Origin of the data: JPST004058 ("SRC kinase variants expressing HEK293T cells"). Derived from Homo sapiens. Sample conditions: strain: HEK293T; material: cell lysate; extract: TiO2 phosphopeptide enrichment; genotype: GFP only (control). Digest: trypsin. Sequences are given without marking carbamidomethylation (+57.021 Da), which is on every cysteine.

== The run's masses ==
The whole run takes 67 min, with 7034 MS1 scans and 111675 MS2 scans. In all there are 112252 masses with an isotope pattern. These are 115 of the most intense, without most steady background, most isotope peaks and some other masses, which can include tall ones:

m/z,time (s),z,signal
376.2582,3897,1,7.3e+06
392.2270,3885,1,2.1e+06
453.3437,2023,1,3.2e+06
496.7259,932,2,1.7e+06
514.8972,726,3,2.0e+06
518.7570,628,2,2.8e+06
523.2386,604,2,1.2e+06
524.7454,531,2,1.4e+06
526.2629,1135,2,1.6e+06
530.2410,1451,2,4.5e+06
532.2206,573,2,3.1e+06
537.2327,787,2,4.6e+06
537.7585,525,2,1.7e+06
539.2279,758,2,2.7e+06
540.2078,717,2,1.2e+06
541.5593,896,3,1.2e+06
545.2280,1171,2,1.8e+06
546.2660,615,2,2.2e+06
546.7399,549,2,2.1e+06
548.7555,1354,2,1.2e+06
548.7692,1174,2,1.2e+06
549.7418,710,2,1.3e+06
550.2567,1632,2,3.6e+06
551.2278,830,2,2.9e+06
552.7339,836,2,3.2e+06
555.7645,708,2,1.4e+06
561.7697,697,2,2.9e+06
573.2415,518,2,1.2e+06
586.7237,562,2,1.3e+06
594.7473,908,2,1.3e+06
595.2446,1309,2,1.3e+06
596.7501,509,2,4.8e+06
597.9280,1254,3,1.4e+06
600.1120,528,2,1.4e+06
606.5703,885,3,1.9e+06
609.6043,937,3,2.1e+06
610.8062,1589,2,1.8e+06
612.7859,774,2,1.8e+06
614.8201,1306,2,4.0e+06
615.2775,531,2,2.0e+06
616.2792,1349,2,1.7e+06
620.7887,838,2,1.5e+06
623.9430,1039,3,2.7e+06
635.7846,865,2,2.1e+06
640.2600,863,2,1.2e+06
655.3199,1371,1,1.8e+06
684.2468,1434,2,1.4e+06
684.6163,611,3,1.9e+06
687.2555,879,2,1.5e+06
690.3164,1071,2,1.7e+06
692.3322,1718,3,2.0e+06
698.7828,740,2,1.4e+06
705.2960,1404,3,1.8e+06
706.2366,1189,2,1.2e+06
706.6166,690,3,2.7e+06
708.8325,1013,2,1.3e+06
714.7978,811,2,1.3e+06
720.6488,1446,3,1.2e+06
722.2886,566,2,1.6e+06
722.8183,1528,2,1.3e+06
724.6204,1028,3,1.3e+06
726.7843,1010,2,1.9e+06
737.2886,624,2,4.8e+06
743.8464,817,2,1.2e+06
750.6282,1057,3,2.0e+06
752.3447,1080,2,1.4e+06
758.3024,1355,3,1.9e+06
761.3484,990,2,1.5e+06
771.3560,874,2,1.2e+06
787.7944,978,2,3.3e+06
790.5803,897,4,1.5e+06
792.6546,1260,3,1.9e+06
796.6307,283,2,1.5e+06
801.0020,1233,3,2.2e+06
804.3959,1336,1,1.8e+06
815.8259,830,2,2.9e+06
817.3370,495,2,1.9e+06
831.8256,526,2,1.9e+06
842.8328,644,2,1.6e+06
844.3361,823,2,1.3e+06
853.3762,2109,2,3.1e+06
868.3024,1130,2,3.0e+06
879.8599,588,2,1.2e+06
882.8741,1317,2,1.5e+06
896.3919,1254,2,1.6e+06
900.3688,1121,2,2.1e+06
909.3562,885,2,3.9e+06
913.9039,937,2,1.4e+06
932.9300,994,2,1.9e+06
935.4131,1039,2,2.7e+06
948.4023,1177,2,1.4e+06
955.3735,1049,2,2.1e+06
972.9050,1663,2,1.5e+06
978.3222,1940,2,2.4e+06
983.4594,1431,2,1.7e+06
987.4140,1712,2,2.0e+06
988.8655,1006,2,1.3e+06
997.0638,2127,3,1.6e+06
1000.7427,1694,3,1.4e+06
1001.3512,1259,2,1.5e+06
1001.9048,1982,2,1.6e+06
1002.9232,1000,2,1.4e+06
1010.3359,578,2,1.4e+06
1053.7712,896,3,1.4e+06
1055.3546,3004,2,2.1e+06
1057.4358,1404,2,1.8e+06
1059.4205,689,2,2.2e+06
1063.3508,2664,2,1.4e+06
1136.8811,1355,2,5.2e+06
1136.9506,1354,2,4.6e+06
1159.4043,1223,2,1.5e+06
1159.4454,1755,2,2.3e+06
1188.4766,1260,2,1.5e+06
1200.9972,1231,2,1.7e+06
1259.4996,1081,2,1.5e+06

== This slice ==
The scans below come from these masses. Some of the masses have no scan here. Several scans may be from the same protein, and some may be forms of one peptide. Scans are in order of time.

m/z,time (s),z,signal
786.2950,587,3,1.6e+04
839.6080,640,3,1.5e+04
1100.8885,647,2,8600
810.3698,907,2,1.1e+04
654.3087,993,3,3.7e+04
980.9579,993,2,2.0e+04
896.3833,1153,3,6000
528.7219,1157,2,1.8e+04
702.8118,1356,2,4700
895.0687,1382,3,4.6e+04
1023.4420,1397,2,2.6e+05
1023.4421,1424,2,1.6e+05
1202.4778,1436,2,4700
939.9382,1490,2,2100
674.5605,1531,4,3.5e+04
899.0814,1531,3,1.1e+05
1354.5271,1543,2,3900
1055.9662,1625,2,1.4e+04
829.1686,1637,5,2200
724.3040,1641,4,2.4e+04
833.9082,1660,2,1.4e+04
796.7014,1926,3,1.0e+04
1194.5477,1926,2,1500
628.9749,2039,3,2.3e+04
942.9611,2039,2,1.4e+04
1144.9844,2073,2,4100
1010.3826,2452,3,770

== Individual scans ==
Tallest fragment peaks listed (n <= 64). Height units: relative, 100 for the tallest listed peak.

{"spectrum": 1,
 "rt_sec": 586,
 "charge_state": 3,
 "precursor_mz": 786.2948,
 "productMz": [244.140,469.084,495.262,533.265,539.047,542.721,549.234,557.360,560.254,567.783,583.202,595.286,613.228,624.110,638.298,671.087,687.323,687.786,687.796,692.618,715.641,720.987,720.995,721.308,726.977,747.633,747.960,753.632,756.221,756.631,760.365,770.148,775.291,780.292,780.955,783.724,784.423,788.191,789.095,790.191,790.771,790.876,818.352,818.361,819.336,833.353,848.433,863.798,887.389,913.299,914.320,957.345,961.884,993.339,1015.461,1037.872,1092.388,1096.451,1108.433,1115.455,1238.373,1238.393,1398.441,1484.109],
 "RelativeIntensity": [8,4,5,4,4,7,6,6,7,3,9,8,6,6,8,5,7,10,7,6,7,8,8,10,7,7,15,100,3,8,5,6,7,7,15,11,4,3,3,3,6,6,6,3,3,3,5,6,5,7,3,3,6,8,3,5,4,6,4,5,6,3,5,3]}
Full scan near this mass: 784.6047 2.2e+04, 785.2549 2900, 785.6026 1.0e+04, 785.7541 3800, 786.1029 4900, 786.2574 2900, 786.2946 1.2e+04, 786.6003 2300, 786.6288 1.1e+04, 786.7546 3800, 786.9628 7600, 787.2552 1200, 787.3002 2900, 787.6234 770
Peak assignments: y5 = 533.265, y10^2 = 560.254, y18^2 = 993.339, b11 = 1238.373, b14^2 = 790.771, p-H3PO4^3 = 753.632, p-H2O^3 = 780.292
Putative IDs: {"RQSSSS(+79.97)AGDS(+79.97)DGEREDSAAER": 0.10, "RQSSS(+79.97)SAGDS(+79.97)DGEREDSAAER": 0.10, "RQSS(+79.97)SSAGDS(+79.97)DGEREDSAAER": 0.10, "RQSSS(+79.97)S(+79.97)AGDSDGEREDSAAER": 0.05}
The fragments leave the site open.

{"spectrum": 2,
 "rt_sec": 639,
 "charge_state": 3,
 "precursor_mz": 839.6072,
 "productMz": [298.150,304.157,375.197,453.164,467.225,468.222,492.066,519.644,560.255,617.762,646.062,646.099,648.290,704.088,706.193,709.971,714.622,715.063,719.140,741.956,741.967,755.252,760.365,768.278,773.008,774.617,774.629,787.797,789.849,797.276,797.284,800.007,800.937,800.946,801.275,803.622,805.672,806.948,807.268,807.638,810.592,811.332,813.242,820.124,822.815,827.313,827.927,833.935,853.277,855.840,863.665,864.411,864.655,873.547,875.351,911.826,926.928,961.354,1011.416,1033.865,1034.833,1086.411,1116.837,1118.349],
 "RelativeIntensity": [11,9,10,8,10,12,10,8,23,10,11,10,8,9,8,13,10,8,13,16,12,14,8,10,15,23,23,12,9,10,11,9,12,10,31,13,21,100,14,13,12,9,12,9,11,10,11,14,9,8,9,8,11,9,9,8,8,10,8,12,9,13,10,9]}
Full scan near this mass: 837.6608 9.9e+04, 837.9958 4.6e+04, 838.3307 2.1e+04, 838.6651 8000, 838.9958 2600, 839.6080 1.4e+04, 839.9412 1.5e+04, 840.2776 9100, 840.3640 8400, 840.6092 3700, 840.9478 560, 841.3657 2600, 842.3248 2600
Peak assignments: y2 = 304.157, y3 = 375.197, y6 = 648.290, y8^2 = 467.225, y10^2 = 560.255, y11^2 = 617.762, y15^2 = 822.815, y19^2 = 1116.837, b5 = 706.193, p-H3PO4^3 = 806.948, p-NH3^3 = 833.935
Putative IDs: {"RQS(+79.97)SS(+79.97)S(+79.97)AGDS(+79.97)DGEREDSAAER": 0.25, "RQS(+79.97)S(+79.97)SS(+79.97)AGDS(+79.97)DGEREDSAAER": 0.20, "RQSS(+79.97)S(+79.97)S(+79.97)AGDS(+79.97)DGEREDSAAER": 0.20}
The fragments leave the site open.

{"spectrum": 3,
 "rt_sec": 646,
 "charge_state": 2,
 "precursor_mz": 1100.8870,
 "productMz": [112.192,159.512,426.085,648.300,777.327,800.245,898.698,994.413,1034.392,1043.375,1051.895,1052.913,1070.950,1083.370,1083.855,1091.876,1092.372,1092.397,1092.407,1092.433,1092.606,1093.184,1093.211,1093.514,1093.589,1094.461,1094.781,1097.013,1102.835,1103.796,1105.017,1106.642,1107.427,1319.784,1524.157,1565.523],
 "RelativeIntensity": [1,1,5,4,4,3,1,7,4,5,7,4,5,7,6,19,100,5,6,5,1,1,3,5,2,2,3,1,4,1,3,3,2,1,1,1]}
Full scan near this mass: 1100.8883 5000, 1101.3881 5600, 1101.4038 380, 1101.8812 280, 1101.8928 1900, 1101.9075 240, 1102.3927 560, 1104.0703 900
Peak assignments: y6 = 648.300, y7 = 777.327, b8 = 800.245, p-H3PO4^2 = 1051.895, p-H2O^2 = 1091.876, p-NH3^2 = 1092.372
Putative IDs: {"QS(+79.97)SSSAGDS(+79.97)DGEREDSAAER": 0.15, "QSS(+79.97)SSAGDS(+79.97)DGEREDSAAER": 0.10, "QSSS(+79.97)SAGDS(+79.97)DGEREDSAAER": 0.10, "QSSSS(+79.97)AGDS(+79.97)DGEREDSAAER": 0.10}
The fragments leave the site open.

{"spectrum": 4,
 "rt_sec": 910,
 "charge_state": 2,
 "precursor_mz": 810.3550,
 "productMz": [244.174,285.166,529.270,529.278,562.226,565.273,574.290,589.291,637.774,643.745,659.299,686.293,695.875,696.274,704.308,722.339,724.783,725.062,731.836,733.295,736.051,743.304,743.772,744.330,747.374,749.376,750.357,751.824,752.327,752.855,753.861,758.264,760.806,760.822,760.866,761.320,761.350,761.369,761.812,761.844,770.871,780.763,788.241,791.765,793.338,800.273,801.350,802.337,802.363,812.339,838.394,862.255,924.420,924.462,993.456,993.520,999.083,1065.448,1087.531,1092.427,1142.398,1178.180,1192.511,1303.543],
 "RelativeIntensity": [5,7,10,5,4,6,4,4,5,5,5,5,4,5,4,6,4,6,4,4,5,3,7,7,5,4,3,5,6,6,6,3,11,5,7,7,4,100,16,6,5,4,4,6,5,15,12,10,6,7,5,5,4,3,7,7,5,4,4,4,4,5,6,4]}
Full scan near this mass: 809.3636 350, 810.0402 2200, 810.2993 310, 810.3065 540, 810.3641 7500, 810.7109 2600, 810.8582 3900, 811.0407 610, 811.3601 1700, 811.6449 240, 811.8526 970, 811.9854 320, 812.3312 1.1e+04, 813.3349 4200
Peak assignments: y4 = 529.270, y5 = 696.274, y11^2 = 659.299, b7 = 750.357, b9 = 924.420, y2-H2O = 285.166, y12-NH3^2 = 686.293, b10-H3PO4 = 993.456, p-H3PO4^2 = 761.369, p-H2O^2 = 801.350
Putative IDs: {"CAAPRPPSSS(+79.97)PEQR": 0.85}

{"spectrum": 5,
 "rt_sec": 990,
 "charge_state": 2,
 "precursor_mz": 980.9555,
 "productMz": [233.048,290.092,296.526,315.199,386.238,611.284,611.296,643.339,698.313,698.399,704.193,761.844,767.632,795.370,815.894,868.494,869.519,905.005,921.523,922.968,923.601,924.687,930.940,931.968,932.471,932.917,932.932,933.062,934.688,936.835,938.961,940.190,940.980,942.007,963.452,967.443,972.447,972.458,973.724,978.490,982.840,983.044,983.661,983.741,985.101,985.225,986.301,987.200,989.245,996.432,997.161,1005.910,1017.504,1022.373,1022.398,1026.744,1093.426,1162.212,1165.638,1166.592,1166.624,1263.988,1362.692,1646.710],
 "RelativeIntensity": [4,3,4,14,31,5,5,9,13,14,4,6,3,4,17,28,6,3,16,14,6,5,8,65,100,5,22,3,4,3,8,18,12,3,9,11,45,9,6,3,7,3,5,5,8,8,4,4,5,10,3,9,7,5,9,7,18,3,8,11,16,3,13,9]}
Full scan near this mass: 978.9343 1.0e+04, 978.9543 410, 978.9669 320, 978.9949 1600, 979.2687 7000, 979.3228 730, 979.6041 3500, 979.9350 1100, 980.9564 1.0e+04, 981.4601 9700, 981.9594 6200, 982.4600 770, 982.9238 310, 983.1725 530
Peak assignments: y3 = 315.199, y4 = 386.238, y6 = 643.339, y8 = 868.494, y11 = 1165.638, y15^2 = 815.894, b9 = 1022.373, b10 = 1093.426, b15 = 1646.710, y9-H2O = 921.523, y13-H3PO4 = 1362.692, b6-H2O = 611.284, b7-H3PO4 = 698.313, b8-H3PO4 = 795.370, p-H3PO4^2 = 931.968, p-NH3^2 = 972.447, p-H3PO4^2 isotope = 932.471
Putative IDs: {"NTDVAQS(+79.97)PEAPKQEAPAK": 0.98}

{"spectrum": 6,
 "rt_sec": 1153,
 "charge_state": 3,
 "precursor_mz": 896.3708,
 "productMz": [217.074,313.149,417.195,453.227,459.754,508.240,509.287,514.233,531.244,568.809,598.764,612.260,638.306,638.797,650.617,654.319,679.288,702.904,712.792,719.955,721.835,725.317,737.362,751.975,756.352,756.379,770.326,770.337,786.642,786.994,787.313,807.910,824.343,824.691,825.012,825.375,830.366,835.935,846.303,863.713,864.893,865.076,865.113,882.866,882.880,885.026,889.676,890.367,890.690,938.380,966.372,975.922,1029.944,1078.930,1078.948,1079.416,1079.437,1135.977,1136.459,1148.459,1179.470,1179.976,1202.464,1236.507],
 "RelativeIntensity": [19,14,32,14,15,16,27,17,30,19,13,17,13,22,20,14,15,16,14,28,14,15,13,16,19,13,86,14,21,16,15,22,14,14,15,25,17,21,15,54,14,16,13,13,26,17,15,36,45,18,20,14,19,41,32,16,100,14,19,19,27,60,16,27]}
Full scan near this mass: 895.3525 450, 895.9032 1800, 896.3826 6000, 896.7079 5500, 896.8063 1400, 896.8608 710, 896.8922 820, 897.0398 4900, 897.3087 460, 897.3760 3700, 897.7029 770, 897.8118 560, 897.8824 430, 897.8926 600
Peak assignments: y4 = 509.287, y8^2 = 508.240, y10^2 = 638.306, y12^2 = 770.326, y14^2 = 882.880, y15^2 = 966.372, y17^2 = 1078.930, y18^2 = 1135.977, y19^2 = 1179.470, y20^3 = 824.343, b4 = 417.195, b5 = 531.244, b7 = 756.352, b10 = 1148.459, b20^2 = 1202.464, y11-H2O^2 = 712.792, y17-H3PO4^2 = 1029.944, b8-H3PO4 = 825.375, p-H3PO4^3 = 863.713, p-H2O^3 = 890.367, p-NH3^3 = 890.690, y17^2 isotope = 1079.437, y19^2 isotope = 1179.976
Putative IDs: {"DTLSNPQS(+79.97)PQPS(+79.97)PYNS(+79.97)PKPQHK": 0.60}

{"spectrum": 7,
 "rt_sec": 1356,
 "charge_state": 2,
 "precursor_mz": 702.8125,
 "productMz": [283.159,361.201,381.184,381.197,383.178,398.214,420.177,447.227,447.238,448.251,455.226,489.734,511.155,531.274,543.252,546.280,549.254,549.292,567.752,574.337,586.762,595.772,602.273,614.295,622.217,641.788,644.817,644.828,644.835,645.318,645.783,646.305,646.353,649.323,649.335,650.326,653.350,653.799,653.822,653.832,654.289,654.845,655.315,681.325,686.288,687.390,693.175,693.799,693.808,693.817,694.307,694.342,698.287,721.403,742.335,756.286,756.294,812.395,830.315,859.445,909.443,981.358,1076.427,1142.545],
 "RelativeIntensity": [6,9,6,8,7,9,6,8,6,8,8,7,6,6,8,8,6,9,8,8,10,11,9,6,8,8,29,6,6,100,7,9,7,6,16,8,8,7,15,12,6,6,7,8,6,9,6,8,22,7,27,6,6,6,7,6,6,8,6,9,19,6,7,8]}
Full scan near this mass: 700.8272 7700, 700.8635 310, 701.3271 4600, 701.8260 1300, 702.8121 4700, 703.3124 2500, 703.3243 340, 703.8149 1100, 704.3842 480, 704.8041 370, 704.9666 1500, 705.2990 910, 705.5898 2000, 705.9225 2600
Peak assignments: y4 = 447.227, y6 = 649.323, y7 = 812.395, y8 = 909.443, y8^2 = 455.226, y9 = 1076.427, b6 = 756.294, y9-H3PO4^2 = 489.734, y10-H3PO4^2 = 546.280, y10-NH3^2 = 586.762, p-H3PO4^2 = 653.822, p-H2O^2 = 693.808, p-NH3^2 = 694.307
Putative IDs: {"QSLS(+79.97)PYTTSANR": 0.98}

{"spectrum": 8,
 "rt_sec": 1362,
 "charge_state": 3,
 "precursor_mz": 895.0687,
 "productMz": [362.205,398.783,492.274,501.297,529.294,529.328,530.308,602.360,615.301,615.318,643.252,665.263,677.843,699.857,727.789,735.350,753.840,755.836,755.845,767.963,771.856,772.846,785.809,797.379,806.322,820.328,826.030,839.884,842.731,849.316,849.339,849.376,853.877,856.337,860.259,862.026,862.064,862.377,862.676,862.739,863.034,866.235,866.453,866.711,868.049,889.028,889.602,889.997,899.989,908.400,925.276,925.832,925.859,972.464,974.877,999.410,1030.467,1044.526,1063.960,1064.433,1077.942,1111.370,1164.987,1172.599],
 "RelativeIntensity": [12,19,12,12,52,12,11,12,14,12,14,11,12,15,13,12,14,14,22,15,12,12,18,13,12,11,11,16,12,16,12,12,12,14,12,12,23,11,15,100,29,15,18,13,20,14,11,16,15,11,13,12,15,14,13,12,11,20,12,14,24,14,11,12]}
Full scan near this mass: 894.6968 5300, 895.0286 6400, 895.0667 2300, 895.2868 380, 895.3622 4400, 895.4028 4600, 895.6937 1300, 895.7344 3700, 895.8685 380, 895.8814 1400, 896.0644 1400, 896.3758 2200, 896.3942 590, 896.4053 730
Peak assignments: y5 = 529.294, y12 = 1044.526, y14 = 1172.599, y15^2 = 615.318, y20^2 = 839.884, b7 = 665.263, b16^2 = 727.789, b19^2 = 820.328, b26^2 = 1077.942
Putative IDs: {"KTGS(+79.97)PGGPGVSGGS(+79.97)PAGGAGGGSSGLPPSTK": 0.45, "KTGS(+79.97)PGGPGVS(+79.97)GGSPAGGAGGGSSGLPPSTK": 0.05}
The fragments leave the site open.

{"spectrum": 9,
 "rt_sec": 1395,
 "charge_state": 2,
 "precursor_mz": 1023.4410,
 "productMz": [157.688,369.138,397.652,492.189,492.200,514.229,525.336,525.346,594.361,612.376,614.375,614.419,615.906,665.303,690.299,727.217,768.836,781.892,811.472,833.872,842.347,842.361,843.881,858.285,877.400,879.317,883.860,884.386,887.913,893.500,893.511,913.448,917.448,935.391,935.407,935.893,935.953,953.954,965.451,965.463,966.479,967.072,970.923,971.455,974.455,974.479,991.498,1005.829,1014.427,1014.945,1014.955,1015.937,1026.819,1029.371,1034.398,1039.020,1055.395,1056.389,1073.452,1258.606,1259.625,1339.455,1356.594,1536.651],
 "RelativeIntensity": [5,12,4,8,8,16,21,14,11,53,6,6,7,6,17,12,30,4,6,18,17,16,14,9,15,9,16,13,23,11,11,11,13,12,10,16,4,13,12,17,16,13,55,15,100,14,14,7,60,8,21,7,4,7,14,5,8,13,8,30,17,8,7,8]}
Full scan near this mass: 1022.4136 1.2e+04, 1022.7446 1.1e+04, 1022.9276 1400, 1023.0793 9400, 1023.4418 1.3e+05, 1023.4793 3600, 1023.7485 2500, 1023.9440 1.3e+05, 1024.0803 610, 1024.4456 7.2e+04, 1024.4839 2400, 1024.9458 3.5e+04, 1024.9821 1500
Peak assignments: y5 = 492.189, y7 = 690.299, y10 = 1055.395, b5 = 525.336, b6 = 612.376, b9 = 991.498, b12 = 1356.594, b15^2 = 842.361, b17^2 = 935.407, b18^2 = 970.923, b6-H2O = 594.361, b9-H3PO4 = 893.511, b12-H3PO4 = 1258.606, b14-H2O^2 = 768.836, b15-NH3^2 = 833.872, p-H3PO4^2 = 974.455, p-H2O^2 = 1014.427, p-NH3^2 = 1014.945
Putative IDs: {"KPVTVSPTT(+79.97)PTS(+79.97)PTEGEAS": 0.45, "KPVTVSPT(+79.97)TPTS(+79.97)PTEGEAS": 0.25, "KPVTVSPTT(+79.97)PT(+79.97)SPTEGEAS": 0.10, "KPVTVSPT(+79.97)TPT(+79.97)SPTEGEAS": 0.05}
The fragments leave the site open.

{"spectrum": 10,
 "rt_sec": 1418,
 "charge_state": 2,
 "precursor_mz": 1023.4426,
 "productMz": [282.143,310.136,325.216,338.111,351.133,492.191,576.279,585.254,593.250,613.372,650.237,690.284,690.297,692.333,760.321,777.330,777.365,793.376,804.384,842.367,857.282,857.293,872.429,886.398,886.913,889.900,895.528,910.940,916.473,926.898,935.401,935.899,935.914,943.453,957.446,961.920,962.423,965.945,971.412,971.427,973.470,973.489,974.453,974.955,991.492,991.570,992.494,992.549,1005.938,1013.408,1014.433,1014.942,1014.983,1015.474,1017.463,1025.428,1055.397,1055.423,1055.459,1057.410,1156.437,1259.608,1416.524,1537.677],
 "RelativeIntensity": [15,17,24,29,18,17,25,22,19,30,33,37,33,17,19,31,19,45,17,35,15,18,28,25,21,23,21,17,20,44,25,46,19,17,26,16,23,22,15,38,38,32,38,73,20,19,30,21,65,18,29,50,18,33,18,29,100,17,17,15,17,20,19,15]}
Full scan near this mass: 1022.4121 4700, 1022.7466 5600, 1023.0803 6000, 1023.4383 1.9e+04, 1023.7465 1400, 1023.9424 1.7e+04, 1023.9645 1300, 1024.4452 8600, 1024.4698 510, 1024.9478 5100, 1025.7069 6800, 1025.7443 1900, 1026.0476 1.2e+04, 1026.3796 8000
Peak assignments: y5 = 492.191, y6 = 593.250, y7 = 690.297, y8 = 857.293, y10 = 1055.397, y11 = 1156.437, b6 = 692.333, b9 = 991.492, b15^2 = 842.367, b17^2 = 935.401, b8-H2O = 872.429, b9-H2O = 973.470, b14-NH3 = 1537.677, b15-H3PO4^2 = 793.376, b17-H3PO4^2 = 886.398, b17-NH3^2 = 926.898, b18-H2O^2 = 961.920, b18-NH3^2 = 962.423, p-H3PO4^2 = 974.453, p-H2O^2 = 1014.433, p-NH3^2 = 1014.942, PTEGEA internal = 585.254, b17^2 isotope = 935.899, p-H3PO4^2 isotope = 974.955
Putative IDs: {"KPVTVS(+79.97)PTTPTS(+79.97)PTEGEAS": 0.80, "KPVT(+79.97)VSPTTPTS(+79.97)PTEGEAS": 0.10, "KPVTVS(+79.97)PTTPT(+79.97)SPTEGEAS": 0.05}
The fragments leave the site open.

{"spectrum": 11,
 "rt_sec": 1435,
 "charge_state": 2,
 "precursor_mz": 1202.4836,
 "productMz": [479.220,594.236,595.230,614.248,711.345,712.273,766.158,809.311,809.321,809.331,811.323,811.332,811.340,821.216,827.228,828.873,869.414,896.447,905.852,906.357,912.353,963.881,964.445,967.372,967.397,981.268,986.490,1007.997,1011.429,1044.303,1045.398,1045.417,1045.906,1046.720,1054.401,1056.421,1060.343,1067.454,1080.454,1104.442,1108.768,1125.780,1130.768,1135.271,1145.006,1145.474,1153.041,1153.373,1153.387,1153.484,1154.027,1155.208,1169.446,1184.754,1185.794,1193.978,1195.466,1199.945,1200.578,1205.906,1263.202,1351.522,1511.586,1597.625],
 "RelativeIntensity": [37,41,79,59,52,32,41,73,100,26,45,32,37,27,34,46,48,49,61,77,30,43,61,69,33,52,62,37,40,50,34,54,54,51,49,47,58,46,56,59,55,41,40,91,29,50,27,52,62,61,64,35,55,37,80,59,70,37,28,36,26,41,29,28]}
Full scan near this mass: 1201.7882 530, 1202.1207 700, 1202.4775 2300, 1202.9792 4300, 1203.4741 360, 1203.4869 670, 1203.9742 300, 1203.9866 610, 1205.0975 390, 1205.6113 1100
Peak assignments: y6 = 712.273, y7 = 809.321, y9 = 967.397, y10 = 1054.401, y11 = 1169.446, y15 = 1511.586, y18^2 = 905.852, b4 = 479.220, b5 = 594.236, y7-H3PO4 = 711.345, y9-H3PO4 = 869.414, p-H3PO4^2 = 1153.484, p-NH3^2 = 1193.978, y18^2 isotope = 906.357
Putative IDs: {"SEVYDPSDPTGSDSSAPGSS(+79.97)PER": 0.75, "SEVYDPSDPTGSDSSAPGS(+79.97)SPER": 0.15}
The fragments leave the site open.

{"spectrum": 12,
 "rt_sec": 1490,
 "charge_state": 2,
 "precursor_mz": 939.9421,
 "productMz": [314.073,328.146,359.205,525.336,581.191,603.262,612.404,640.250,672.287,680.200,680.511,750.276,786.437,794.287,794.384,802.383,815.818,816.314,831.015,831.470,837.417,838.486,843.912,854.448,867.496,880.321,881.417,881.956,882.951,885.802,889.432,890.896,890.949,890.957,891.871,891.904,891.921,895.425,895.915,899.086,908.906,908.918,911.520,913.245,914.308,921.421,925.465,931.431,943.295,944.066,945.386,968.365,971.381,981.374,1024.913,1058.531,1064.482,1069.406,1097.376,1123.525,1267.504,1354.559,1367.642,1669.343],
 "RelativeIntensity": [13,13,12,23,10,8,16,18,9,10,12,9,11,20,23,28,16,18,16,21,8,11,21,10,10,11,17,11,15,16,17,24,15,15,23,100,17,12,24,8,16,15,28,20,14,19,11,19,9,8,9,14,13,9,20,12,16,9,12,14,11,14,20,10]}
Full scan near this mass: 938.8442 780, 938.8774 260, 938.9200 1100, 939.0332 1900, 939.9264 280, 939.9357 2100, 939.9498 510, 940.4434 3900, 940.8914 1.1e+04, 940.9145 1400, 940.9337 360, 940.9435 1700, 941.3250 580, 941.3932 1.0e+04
Peak assignments: y6 = 603.262, y9 = 968.365, y10 = 1069.406, y12 = 1267.504, y13 = 1354.559, b5 = 525.336, b9 = 911.520, b15^2 = 802.383, b17^2 = 895.425, y7-H3PO4 = 672.287, p-H3PO4^2 = 890.949, p-NH3^2 = 931.431
Putative IDs: {"KPVTVSPTTPTS(+79.97)PTEGEA": 0.80, "KPVTVSPTTPT(+79.97)SPTEGEA": 0.05}
The fragments leave the site open.

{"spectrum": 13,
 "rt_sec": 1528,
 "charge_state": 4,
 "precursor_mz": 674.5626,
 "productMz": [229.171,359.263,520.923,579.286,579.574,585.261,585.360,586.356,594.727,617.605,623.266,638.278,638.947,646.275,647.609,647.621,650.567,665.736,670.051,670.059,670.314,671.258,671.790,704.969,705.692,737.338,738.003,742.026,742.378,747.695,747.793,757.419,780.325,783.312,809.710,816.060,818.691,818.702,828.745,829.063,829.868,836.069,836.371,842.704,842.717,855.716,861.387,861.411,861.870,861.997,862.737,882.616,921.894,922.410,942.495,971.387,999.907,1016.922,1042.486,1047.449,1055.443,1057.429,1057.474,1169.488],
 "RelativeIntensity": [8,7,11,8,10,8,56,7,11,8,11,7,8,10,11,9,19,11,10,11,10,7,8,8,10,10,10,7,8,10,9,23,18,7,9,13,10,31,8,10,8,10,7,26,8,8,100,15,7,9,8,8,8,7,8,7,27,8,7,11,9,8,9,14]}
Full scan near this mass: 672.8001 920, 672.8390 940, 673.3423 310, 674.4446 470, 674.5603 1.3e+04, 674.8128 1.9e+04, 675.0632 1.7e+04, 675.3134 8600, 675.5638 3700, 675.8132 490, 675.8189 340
Peak assignments: y3 = 359.263, y5 = 585.360, y7 = 757.419, y9 = 942.495, y16^3 = 579.286, y22^3 = 818.702, y24^3 = 861.387, b14^2 = 737.338, b16^3 = 585.261, b17^3 = 623.266, p-H2O^4 = 670.059, p-NH3^4 = 670.314
Putative IDs: {"LGADESEEEGRRGSLS(+79.97)NAGDPEIVK": 0.70, "LGADES(+79.97)EEEGRRGSLSNAGDPEIVK": 0.10, "LGADESEEEGRRGS(+79.97)LSNAGDPEIVK": 0.10}
The fragments leave the site open.

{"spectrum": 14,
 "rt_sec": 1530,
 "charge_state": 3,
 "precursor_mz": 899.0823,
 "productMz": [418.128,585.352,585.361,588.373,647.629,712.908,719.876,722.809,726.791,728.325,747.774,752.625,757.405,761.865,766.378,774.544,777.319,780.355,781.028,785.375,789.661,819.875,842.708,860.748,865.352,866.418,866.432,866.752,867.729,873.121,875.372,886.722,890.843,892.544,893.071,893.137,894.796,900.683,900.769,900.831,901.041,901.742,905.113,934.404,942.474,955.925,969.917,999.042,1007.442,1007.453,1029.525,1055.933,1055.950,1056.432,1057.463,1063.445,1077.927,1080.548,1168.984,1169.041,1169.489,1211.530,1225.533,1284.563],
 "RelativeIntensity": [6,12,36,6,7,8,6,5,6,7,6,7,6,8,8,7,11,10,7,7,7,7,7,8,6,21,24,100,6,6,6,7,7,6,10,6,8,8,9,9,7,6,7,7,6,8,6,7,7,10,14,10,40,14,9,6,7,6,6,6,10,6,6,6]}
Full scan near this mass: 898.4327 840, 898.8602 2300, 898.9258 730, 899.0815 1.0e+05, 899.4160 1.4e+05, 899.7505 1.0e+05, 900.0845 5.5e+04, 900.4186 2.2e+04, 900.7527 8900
Peak assignments: y5 = 585.361, y7 = 757.405, y9 = 942.474, y10 = 1029.525, b14^2 = 777.319, b17^2 = 934.404, b18^2 = 969.917, b20^2 = 1055.933, b22^2 = 1168.984, b23^2 = 1225.533, b14-H3PO4^2 = 728.325, p-H3PO4^3 = 866.418, p-H2O^3 = 893.071, b20^2 isotope = 1056.432, b22^2 isotope = 1169.489
Putative IDs: {"LGADES(+79.97)EEEGRRGSLSNAGDPEIVK": 0.45, "LGADESEEEGRRGS(+79.97)LSNAGDPEIVK": 0.40}
The fragments leave the site open.

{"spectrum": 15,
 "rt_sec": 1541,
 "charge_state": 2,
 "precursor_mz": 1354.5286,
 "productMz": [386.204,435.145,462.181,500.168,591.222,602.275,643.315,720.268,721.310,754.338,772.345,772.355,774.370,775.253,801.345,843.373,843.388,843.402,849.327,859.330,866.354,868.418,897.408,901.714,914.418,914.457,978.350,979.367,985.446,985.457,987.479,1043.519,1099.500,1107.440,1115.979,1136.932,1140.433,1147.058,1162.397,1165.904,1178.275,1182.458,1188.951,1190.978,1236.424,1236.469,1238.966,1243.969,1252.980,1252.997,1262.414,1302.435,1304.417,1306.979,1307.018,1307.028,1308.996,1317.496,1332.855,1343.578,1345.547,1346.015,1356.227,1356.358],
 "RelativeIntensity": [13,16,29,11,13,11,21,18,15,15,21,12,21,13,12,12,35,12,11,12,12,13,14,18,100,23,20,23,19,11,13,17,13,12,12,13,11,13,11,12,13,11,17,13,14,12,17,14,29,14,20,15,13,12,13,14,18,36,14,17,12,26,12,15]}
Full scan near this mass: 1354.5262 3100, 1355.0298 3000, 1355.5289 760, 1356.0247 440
Peak assignments: -
Putative IDs: not identified

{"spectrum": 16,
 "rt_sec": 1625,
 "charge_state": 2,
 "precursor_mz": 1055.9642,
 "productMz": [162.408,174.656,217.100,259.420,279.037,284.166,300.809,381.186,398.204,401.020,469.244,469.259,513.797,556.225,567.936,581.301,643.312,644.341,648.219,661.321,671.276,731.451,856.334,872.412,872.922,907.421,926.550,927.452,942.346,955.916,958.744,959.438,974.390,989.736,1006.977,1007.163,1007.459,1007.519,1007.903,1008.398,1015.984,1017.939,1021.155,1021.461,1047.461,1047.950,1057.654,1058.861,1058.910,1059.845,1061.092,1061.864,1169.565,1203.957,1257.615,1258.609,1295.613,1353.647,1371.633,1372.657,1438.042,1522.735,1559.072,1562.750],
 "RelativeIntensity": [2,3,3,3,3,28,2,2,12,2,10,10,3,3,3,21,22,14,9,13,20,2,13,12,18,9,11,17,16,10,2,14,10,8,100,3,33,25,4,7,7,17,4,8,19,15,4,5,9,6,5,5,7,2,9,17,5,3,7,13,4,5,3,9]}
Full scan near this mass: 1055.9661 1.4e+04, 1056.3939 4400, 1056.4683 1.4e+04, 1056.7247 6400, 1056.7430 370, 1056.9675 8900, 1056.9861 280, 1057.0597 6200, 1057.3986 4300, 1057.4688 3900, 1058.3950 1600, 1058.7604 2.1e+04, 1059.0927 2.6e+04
Peak assignments: y2 = 284.166, y5 = 469.259, y11 = 1169.565, y17^2 = 872.412, b9 = 942.346, y13-NH3 = 1353.647, y18-NH3^2 = 907.421, b4-H3PO4 = 398.204, b7-H3PO4 = 643.312, b19-NH3^2 = 974.390, p-H3PO4^2 = 1006.977, p-NH3^2 = 1047.461
Putative IDs: {"S(+79.97)LSQGSTNSNMLDVQGGAHK": 0.45, "SLS(+79.97)QGSTNSNMLDVQGGAHK": 0.20, "SLSQGSTNS(+79.97)NMLDVQGGAHK": 0.15, "SLSQGST(+79.97)NSNMLDVQGGAHK": 0.05}
The fragments leave the site open.

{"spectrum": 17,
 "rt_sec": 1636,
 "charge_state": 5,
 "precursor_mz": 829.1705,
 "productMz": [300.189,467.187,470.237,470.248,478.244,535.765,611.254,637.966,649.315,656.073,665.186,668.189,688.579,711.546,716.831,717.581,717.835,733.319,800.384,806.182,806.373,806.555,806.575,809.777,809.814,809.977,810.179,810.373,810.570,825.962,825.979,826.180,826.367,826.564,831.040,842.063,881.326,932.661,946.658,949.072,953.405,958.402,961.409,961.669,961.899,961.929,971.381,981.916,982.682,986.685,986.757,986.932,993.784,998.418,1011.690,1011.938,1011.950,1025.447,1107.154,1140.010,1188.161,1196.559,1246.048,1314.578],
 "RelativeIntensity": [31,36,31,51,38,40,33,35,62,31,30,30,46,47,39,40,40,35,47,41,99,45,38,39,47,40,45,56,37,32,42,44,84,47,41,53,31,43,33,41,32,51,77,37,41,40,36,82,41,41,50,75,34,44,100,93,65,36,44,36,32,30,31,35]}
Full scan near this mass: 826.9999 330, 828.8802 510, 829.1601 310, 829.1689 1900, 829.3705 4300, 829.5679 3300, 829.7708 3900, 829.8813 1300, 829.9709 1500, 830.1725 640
Peak assignments: y4 = 470.248, y11^2 = 649.315, y16^3 = 637.966, y21^3 = 842.063, y25^3 = 993.784, y33^3 = 1314.578, b3 = 300.189, b14^2 = 809.814, b17^2 = 986.932, b24^3 = 949.072, b25^3 = 986.757
Putative IDs: {"VTVSS(+79.97)DHEEVDNPEEKPEEEKEEVIDDQENLAHSR": 0.45, "VTVS(+79.97)SDHEEVDNPEEKPEEEKEEVIDDQENLAHSR": 0.35, "VT(+79.97)VSSDHEEVDNPEEKPEEEKEEVIDDQENLAHSR": 0.05}
The fragments leave the site open.

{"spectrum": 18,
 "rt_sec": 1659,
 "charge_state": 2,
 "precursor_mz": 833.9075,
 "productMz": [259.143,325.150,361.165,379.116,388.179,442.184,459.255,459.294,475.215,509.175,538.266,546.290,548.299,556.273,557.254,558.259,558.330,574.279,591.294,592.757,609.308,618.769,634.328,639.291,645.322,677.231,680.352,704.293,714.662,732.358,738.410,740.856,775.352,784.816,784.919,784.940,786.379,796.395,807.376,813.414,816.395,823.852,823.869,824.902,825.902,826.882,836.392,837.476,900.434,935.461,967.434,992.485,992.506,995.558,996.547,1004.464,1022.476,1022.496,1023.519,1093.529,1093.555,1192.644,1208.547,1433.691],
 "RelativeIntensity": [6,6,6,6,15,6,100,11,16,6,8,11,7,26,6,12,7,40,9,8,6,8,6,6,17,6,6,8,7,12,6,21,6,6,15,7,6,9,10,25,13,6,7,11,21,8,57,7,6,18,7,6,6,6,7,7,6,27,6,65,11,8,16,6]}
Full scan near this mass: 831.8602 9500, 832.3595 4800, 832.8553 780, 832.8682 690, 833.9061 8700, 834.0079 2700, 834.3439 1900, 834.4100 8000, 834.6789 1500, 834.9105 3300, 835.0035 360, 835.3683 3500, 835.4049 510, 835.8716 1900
Peak assignments: y5 = 459.255, y8 = 836.392, y9 = 935.461, y10 = 1022.496, y11 = 1093.529, y15^2 = 740.856, b4 = 361.165, b5 = 475.215, b6 = 574.279, b7 = 645.322, b8 = 732.358, b12 = 1208.547, b15 = 1433.691, y8-H3PO4 = 738.410, y9-H3PO4 = 837.476, y11-H3PO4 = 995.558, y11-H2O^2 = 538.266, b6-H2O = 556.273, b6-NH3 = 557.254, b9-H2O = 813.414, b10-H3PO4 = 900.434, a6 = 546.290, p-H3PO4^2 = 784.919, p-H2O^2 = 824.902
Putative IDs: {"SVSSNVASVS(+79.97)PIPAGSK": 0.98}

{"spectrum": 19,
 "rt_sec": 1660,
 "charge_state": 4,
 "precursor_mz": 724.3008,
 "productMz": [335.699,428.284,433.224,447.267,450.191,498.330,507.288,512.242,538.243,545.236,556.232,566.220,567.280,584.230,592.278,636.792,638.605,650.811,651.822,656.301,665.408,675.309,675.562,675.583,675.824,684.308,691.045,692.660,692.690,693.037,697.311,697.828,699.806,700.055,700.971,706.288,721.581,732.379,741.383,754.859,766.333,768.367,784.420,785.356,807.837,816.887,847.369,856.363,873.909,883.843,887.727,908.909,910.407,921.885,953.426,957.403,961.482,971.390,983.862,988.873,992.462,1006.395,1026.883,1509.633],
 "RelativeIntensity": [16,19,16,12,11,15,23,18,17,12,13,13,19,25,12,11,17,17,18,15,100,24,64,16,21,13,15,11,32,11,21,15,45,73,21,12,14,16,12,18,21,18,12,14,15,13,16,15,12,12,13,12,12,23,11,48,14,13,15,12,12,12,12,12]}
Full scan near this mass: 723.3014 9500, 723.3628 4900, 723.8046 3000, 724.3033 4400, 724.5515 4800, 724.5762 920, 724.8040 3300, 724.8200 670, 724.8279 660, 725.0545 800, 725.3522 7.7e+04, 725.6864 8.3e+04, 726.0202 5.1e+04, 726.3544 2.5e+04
Peak assignments: y15^2 = 883.843, y18^2 = 1006.395, b5 = 584.230, b6 = 697.311, y7-H3PO4 = 732.379, y8-H3PO4^2 = 450.191, y17-H3PO4^2 = 921.885, y18-H3PO4^2 = 957.403, b5-H2O = 566.220, b7-H2O = 766.333, b10-H2O^2 = 512.242, b15-H2O^2 = 807.837, b16-H2O^2 = 856.363, a5 = 556.232, p-H3PO4^4 = 699.806, p-H3PO4^4 isotope = 700.055
Putative IDs: {"HTEDTISVASSLHSS(+79.97)PPAS(+79.97)PQGS(+79.97)PHK": 0.30, "HTEDTISVAS(+79.97)SLHSSPPAS(+79.97)PQGS(+79.97)PHK": 0.15, "HTEDTISVASSLHS(+79.97)SPPAS(+79.97)PQGS(+79.97)PHK": 0.15, "HTEDTISVAS(+79.97)SLHSS(+79.97)PPASPQGS(+79.97)PHK": 0.10}
The fragments leave the site open.

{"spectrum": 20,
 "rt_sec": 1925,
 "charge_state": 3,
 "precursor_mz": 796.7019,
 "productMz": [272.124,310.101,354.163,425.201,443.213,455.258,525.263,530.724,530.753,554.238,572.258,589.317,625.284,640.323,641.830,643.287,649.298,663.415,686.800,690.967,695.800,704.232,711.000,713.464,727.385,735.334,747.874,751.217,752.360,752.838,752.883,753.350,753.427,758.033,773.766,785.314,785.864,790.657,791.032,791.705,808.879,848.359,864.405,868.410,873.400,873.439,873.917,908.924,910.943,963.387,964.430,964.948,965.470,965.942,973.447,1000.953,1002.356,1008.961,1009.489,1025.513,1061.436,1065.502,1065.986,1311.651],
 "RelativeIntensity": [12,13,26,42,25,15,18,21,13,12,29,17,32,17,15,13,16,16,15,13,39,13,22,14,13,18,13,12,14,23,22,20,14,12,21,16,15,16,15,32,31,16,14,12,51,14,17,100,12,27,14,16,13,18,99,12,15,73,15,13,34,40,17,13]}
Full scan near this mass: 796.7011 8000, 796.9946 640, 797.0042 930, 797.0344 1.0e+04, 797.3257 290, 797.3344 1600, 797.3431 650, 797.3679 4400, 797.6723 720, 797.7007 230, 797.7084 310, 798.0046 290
Peak assignments: y4 = 455.258, y7 = 848.359, y8 = 963.387, y9^2 = 530.724, y12^2 = 695.800, y14^2 = 808.879, y15^2 = 873.400, y16^2 = 908.924, y17^2 = 973.447, y18^2 = 1008.961, y19^2 = 1065.502, b4 = 443.213, b5 = 572.258, b6 = 643.287, y12-H2O^2 = 686.800, y15-H2O^2 = 864.405, y17-H2O^2 = 964.430, y17-NH3^2 = 964.948, b3-H2O = 354.163, b4-H2O = 425.201, b5-H2O = 554.238, b6-H2O = 625.284, b12-NH3 = 1311.651, p-NH3^3 = 791.032, AEA internal = 272.124
Putative IDs: {"EELAEAEIIKDSPDS(+79.97)PEPPNK": 0.98}

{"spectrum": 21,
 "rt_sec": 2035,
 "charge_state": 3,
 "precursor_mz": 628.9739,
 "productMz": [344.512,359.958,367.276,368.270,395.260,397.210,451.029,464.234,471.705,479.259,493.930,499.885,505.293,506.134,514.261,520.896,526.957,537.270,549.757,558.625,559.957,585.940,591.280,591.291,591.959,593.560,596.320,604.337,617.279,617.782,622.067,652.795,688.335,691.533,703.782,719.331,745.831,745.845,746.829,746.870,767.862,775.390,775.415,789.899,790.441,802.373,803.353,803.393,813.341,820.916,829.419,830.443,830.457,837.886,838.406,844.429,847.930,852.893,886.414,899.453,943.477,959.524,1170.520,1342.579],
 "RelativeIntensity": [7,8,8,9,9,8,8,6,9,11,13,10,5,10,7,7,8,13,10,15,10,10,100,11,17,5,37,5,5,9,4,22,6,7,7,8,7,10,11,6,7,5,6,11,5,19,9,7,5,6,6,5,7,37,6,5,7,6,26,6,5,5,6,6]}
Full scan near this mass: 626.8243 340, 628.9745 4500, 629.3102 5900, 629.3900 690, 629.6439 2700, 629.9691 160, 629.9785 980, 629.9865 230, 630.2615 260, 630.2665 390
Peak assignments: y6 = 604.337, y11^2 = 617.279, y12^2 = 652.795, y14^2 = 745.831, y15^2 = 802.373, y16^2 = 837.886, y17^2 = 886.414, y17^3 = 591.280, b4 = 395.260, y9-H3PO4 = 899.453, b10-H3PO4^2 = 479.259, b15-H2O^2 = 767.862, b16-H2O^2 = 803.393, b17-H3PO4^2 = 820.916, p-H3PO4^3 = 596.320, PEVA internal = 397.210
Putative IDs: {"LPALGEAHVS(+79.97)PEVATADK": 0.98}

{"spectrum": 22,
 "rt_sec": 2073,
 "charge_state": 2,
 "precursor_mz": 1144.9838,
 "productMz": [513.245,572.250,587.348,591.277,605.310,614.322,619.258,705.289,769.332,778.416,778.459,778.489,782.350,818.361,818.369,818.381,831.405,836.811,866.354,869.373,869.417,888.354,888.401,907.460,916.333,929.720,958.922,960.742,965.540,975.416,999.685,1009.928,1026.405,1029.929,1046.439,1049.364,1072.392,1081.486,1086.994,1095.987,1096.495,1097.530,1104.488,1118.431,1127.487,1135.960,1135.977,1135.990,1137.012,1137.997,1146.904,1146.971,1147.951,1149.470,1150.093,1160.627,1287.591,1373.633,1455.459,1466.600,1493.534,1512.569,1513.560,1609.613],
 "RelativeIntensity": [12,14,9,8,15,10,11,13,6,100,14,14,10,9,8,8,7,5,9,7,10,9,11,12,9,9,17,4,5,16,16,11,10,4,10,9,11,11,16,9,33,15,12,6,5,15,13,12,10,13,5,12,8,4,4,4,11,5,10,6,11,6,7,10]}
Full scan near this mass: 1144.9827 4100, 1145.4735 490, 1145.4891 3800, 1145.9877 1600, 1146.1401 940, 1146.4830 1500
Peak assignments: y7 = 778.416, y8 = 907.460, y12 = 1373.633, b8 = 916.333, b7-H3PO4 = 705.289, b8-H3PO4 = 818.369, b13-H2O = 1493.534, a8 = 888.354, p-H3PO4^2 = 1095.987, p-H2O^2 = 1135.977
Putative IDs: {"S(+79.97)WTSSSSLSDTYEPNYGTVK": 0.15, "SWTSSSS(+79.97)LSDTYEPNYGTVK": 0.15, "SWTSSS(+79.97)SLSDTYEPNYGTVK": 0.10, "SWTS(+79.97)SSSLSDTYEPNYGTVK": 0.05}
The fragments leave the site open.

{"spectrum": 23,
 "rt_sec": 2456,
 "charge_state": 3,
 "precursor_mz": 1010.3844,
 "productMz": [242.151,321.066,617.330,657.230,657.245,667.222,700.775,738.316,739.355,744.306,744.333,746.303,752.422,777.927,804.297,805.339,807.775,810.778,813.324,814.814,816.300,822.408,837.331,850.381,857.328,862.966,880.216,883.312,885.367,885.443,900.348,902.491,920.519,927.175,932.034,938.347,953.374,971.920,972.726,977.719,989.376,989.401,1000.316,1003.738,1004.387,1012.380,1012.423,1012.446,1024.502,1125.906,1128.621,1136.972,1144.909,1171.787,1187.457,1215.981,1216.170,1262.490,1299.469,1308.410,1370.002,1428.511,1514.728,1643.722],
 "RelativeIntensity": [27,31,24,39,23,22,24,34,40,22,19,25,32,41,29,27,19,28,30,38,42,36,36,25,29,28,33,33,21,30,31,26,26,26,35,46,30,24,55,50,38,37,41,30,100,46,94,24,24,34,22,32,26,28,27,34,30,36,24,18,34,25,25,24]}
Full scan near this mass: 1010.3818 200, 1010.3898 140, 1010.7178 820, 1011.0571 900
Peak assignments: y5 = 657.230, y6 = 804.297, y10 = 1299.469, b6 = 744.306, b11^2 = 700.775, b17^2 = 989.376, y24-NH3^2 = 1428.511, b14-H2O^2 = 813.324, b15-NH3^2 = 857.328, p-H3PO4^3 = 977.719, p-H2O^3 = 1004.387
Putative IDs: {"RPS(+79.97)PPEPWDEEDGASCSTFFGS(+79.97)EER": 0.85}

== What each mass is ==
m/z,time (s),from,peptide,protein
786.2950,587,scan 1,RQSSSS(+79.97)AGDS(+79.97)DGEREDSAAER (only a guess),"NAA38, if the peptide is right"
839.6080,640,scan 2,RQS(+79.97)SS(+79.97)S(+79.97)AGDS(+79.97)DGEREDSAAER (only a guess),"NAA38, if the peptide is right"
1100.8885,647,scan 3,QS(+79.97)SSSAGDS(+79.97)DGEREDSAAER (only a guess),"NAA38, if the peptide is right"
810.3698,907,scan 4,CAAPRPPSSS(+79.97)PEQR,PPP6R3
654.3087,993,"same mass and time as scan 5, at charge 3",NTDVAQS(+79.97)PEAPKQEAPAK,RRBP1
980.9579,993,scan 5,NTDVAQS(+79.97)PEAPKQEAPAK,RRBP1
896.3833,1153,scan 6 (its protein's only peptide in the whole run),DTLSNPQS(+79.97)PQPS(+79.97)PYNS(+79.97)PKPQHK (uncertain),"NEDD4L, if the peptide is right (rests on one peptide)"
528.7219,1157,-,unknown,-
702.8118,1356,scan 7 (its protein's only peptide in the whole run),QSLS(+79.97)PYTTSANR,MTA2 (rests on one peptide)
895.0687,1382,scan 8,KTGS(+79.97)PGGPGVSGGS(+79.97)PAGGAGGGSSGLPPSTK (only a guess),"DYNC1LI1, if the peptide is right"
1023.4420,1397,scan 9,KPVTVSPTT(+79.97)PTS(+79.97)PTEGEAS (site uncertain),DYNC1LI1
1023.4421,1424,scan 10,KPVTVS(+79.97)PTTPTS(+79.97)PTEGEAS (site uncertain),DYNC1LI1
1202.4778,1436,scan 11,SEVYDPSDPTGSDSSAPGSS(+79.97)PER (site uncertain),PHRF1
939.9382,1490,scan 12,KPVTVSPTTPTS(+79.97)PTEGEA (site uncertain),DYNC1LI1
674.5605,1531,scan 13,LGADESEEEGRRGSLS(+79.97)NAGDPEIVK (site uncertain),NRDC
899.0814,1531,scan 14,LGADES(+79.97)EEEGRRGSLSNAGDPEIVK (site uncertain),NRDC
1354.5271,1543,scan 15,unknown,-
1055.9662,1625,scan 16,S(+79.97)LSQGSTNSNMLDVQGGAHK (site uncertain),RAPGEF6
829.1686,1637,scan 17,VTVSS(+79.97)DHEEVDNPEEKPEEEKEEVIDDQENLAHSR (site uncertain),SETD5
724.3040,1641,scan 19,HTEDTISVASSLHSS(+79.97)PPAS(+79.97)PQGS(+79.97)PHK (only a guess),"RAPGEF6, if the peptide is right"
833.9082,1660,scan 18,SVSSNVASVS(+79.97)PIPAGSK,DYNC1LI1
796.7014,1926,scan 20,EELAEAEIIKDSPDS(+79.97)PEPPNK,INTS13
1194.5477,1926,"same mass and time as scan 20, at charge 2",EELAEAEIIKDSPDS(+79.97)PEPPNK,INTS13
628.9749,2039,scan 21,LPALGEAHVS(+79.97)PEVATADK,PHRF1
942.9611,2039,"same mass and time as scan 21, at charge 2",LPALGEAHVS(+79.97)PEVATADK,PHRF1
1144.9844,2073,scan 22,S(+79.97)WTSSSSLSDTYEPNYGTVK (only a guess),"RAPGEF6, if the peptide is right"
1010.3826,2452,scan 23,RPS(+79.97)PPEPWDEEDGASCSTFFGS(+79.97)EER,PHRF1

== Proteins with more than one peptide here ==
- Scans 9, 10, 12 and 18: 3 peptides of Cytoplasmic dynein 1 light intermediate chain 1 (DYNC1LI1, Q9Y6G9). These scans cover residues 412-428 and 505-523 of its 523 residues. Scan 8 may belong here too.
- Scans 11, 21 and 23: 3 peptides of PHD and RING finger domain-containing protein 1 (PHRF1, Q9P1Y6). These scans cover residues 827-849, 934-958 and 1220-1237 of its 1649 residues.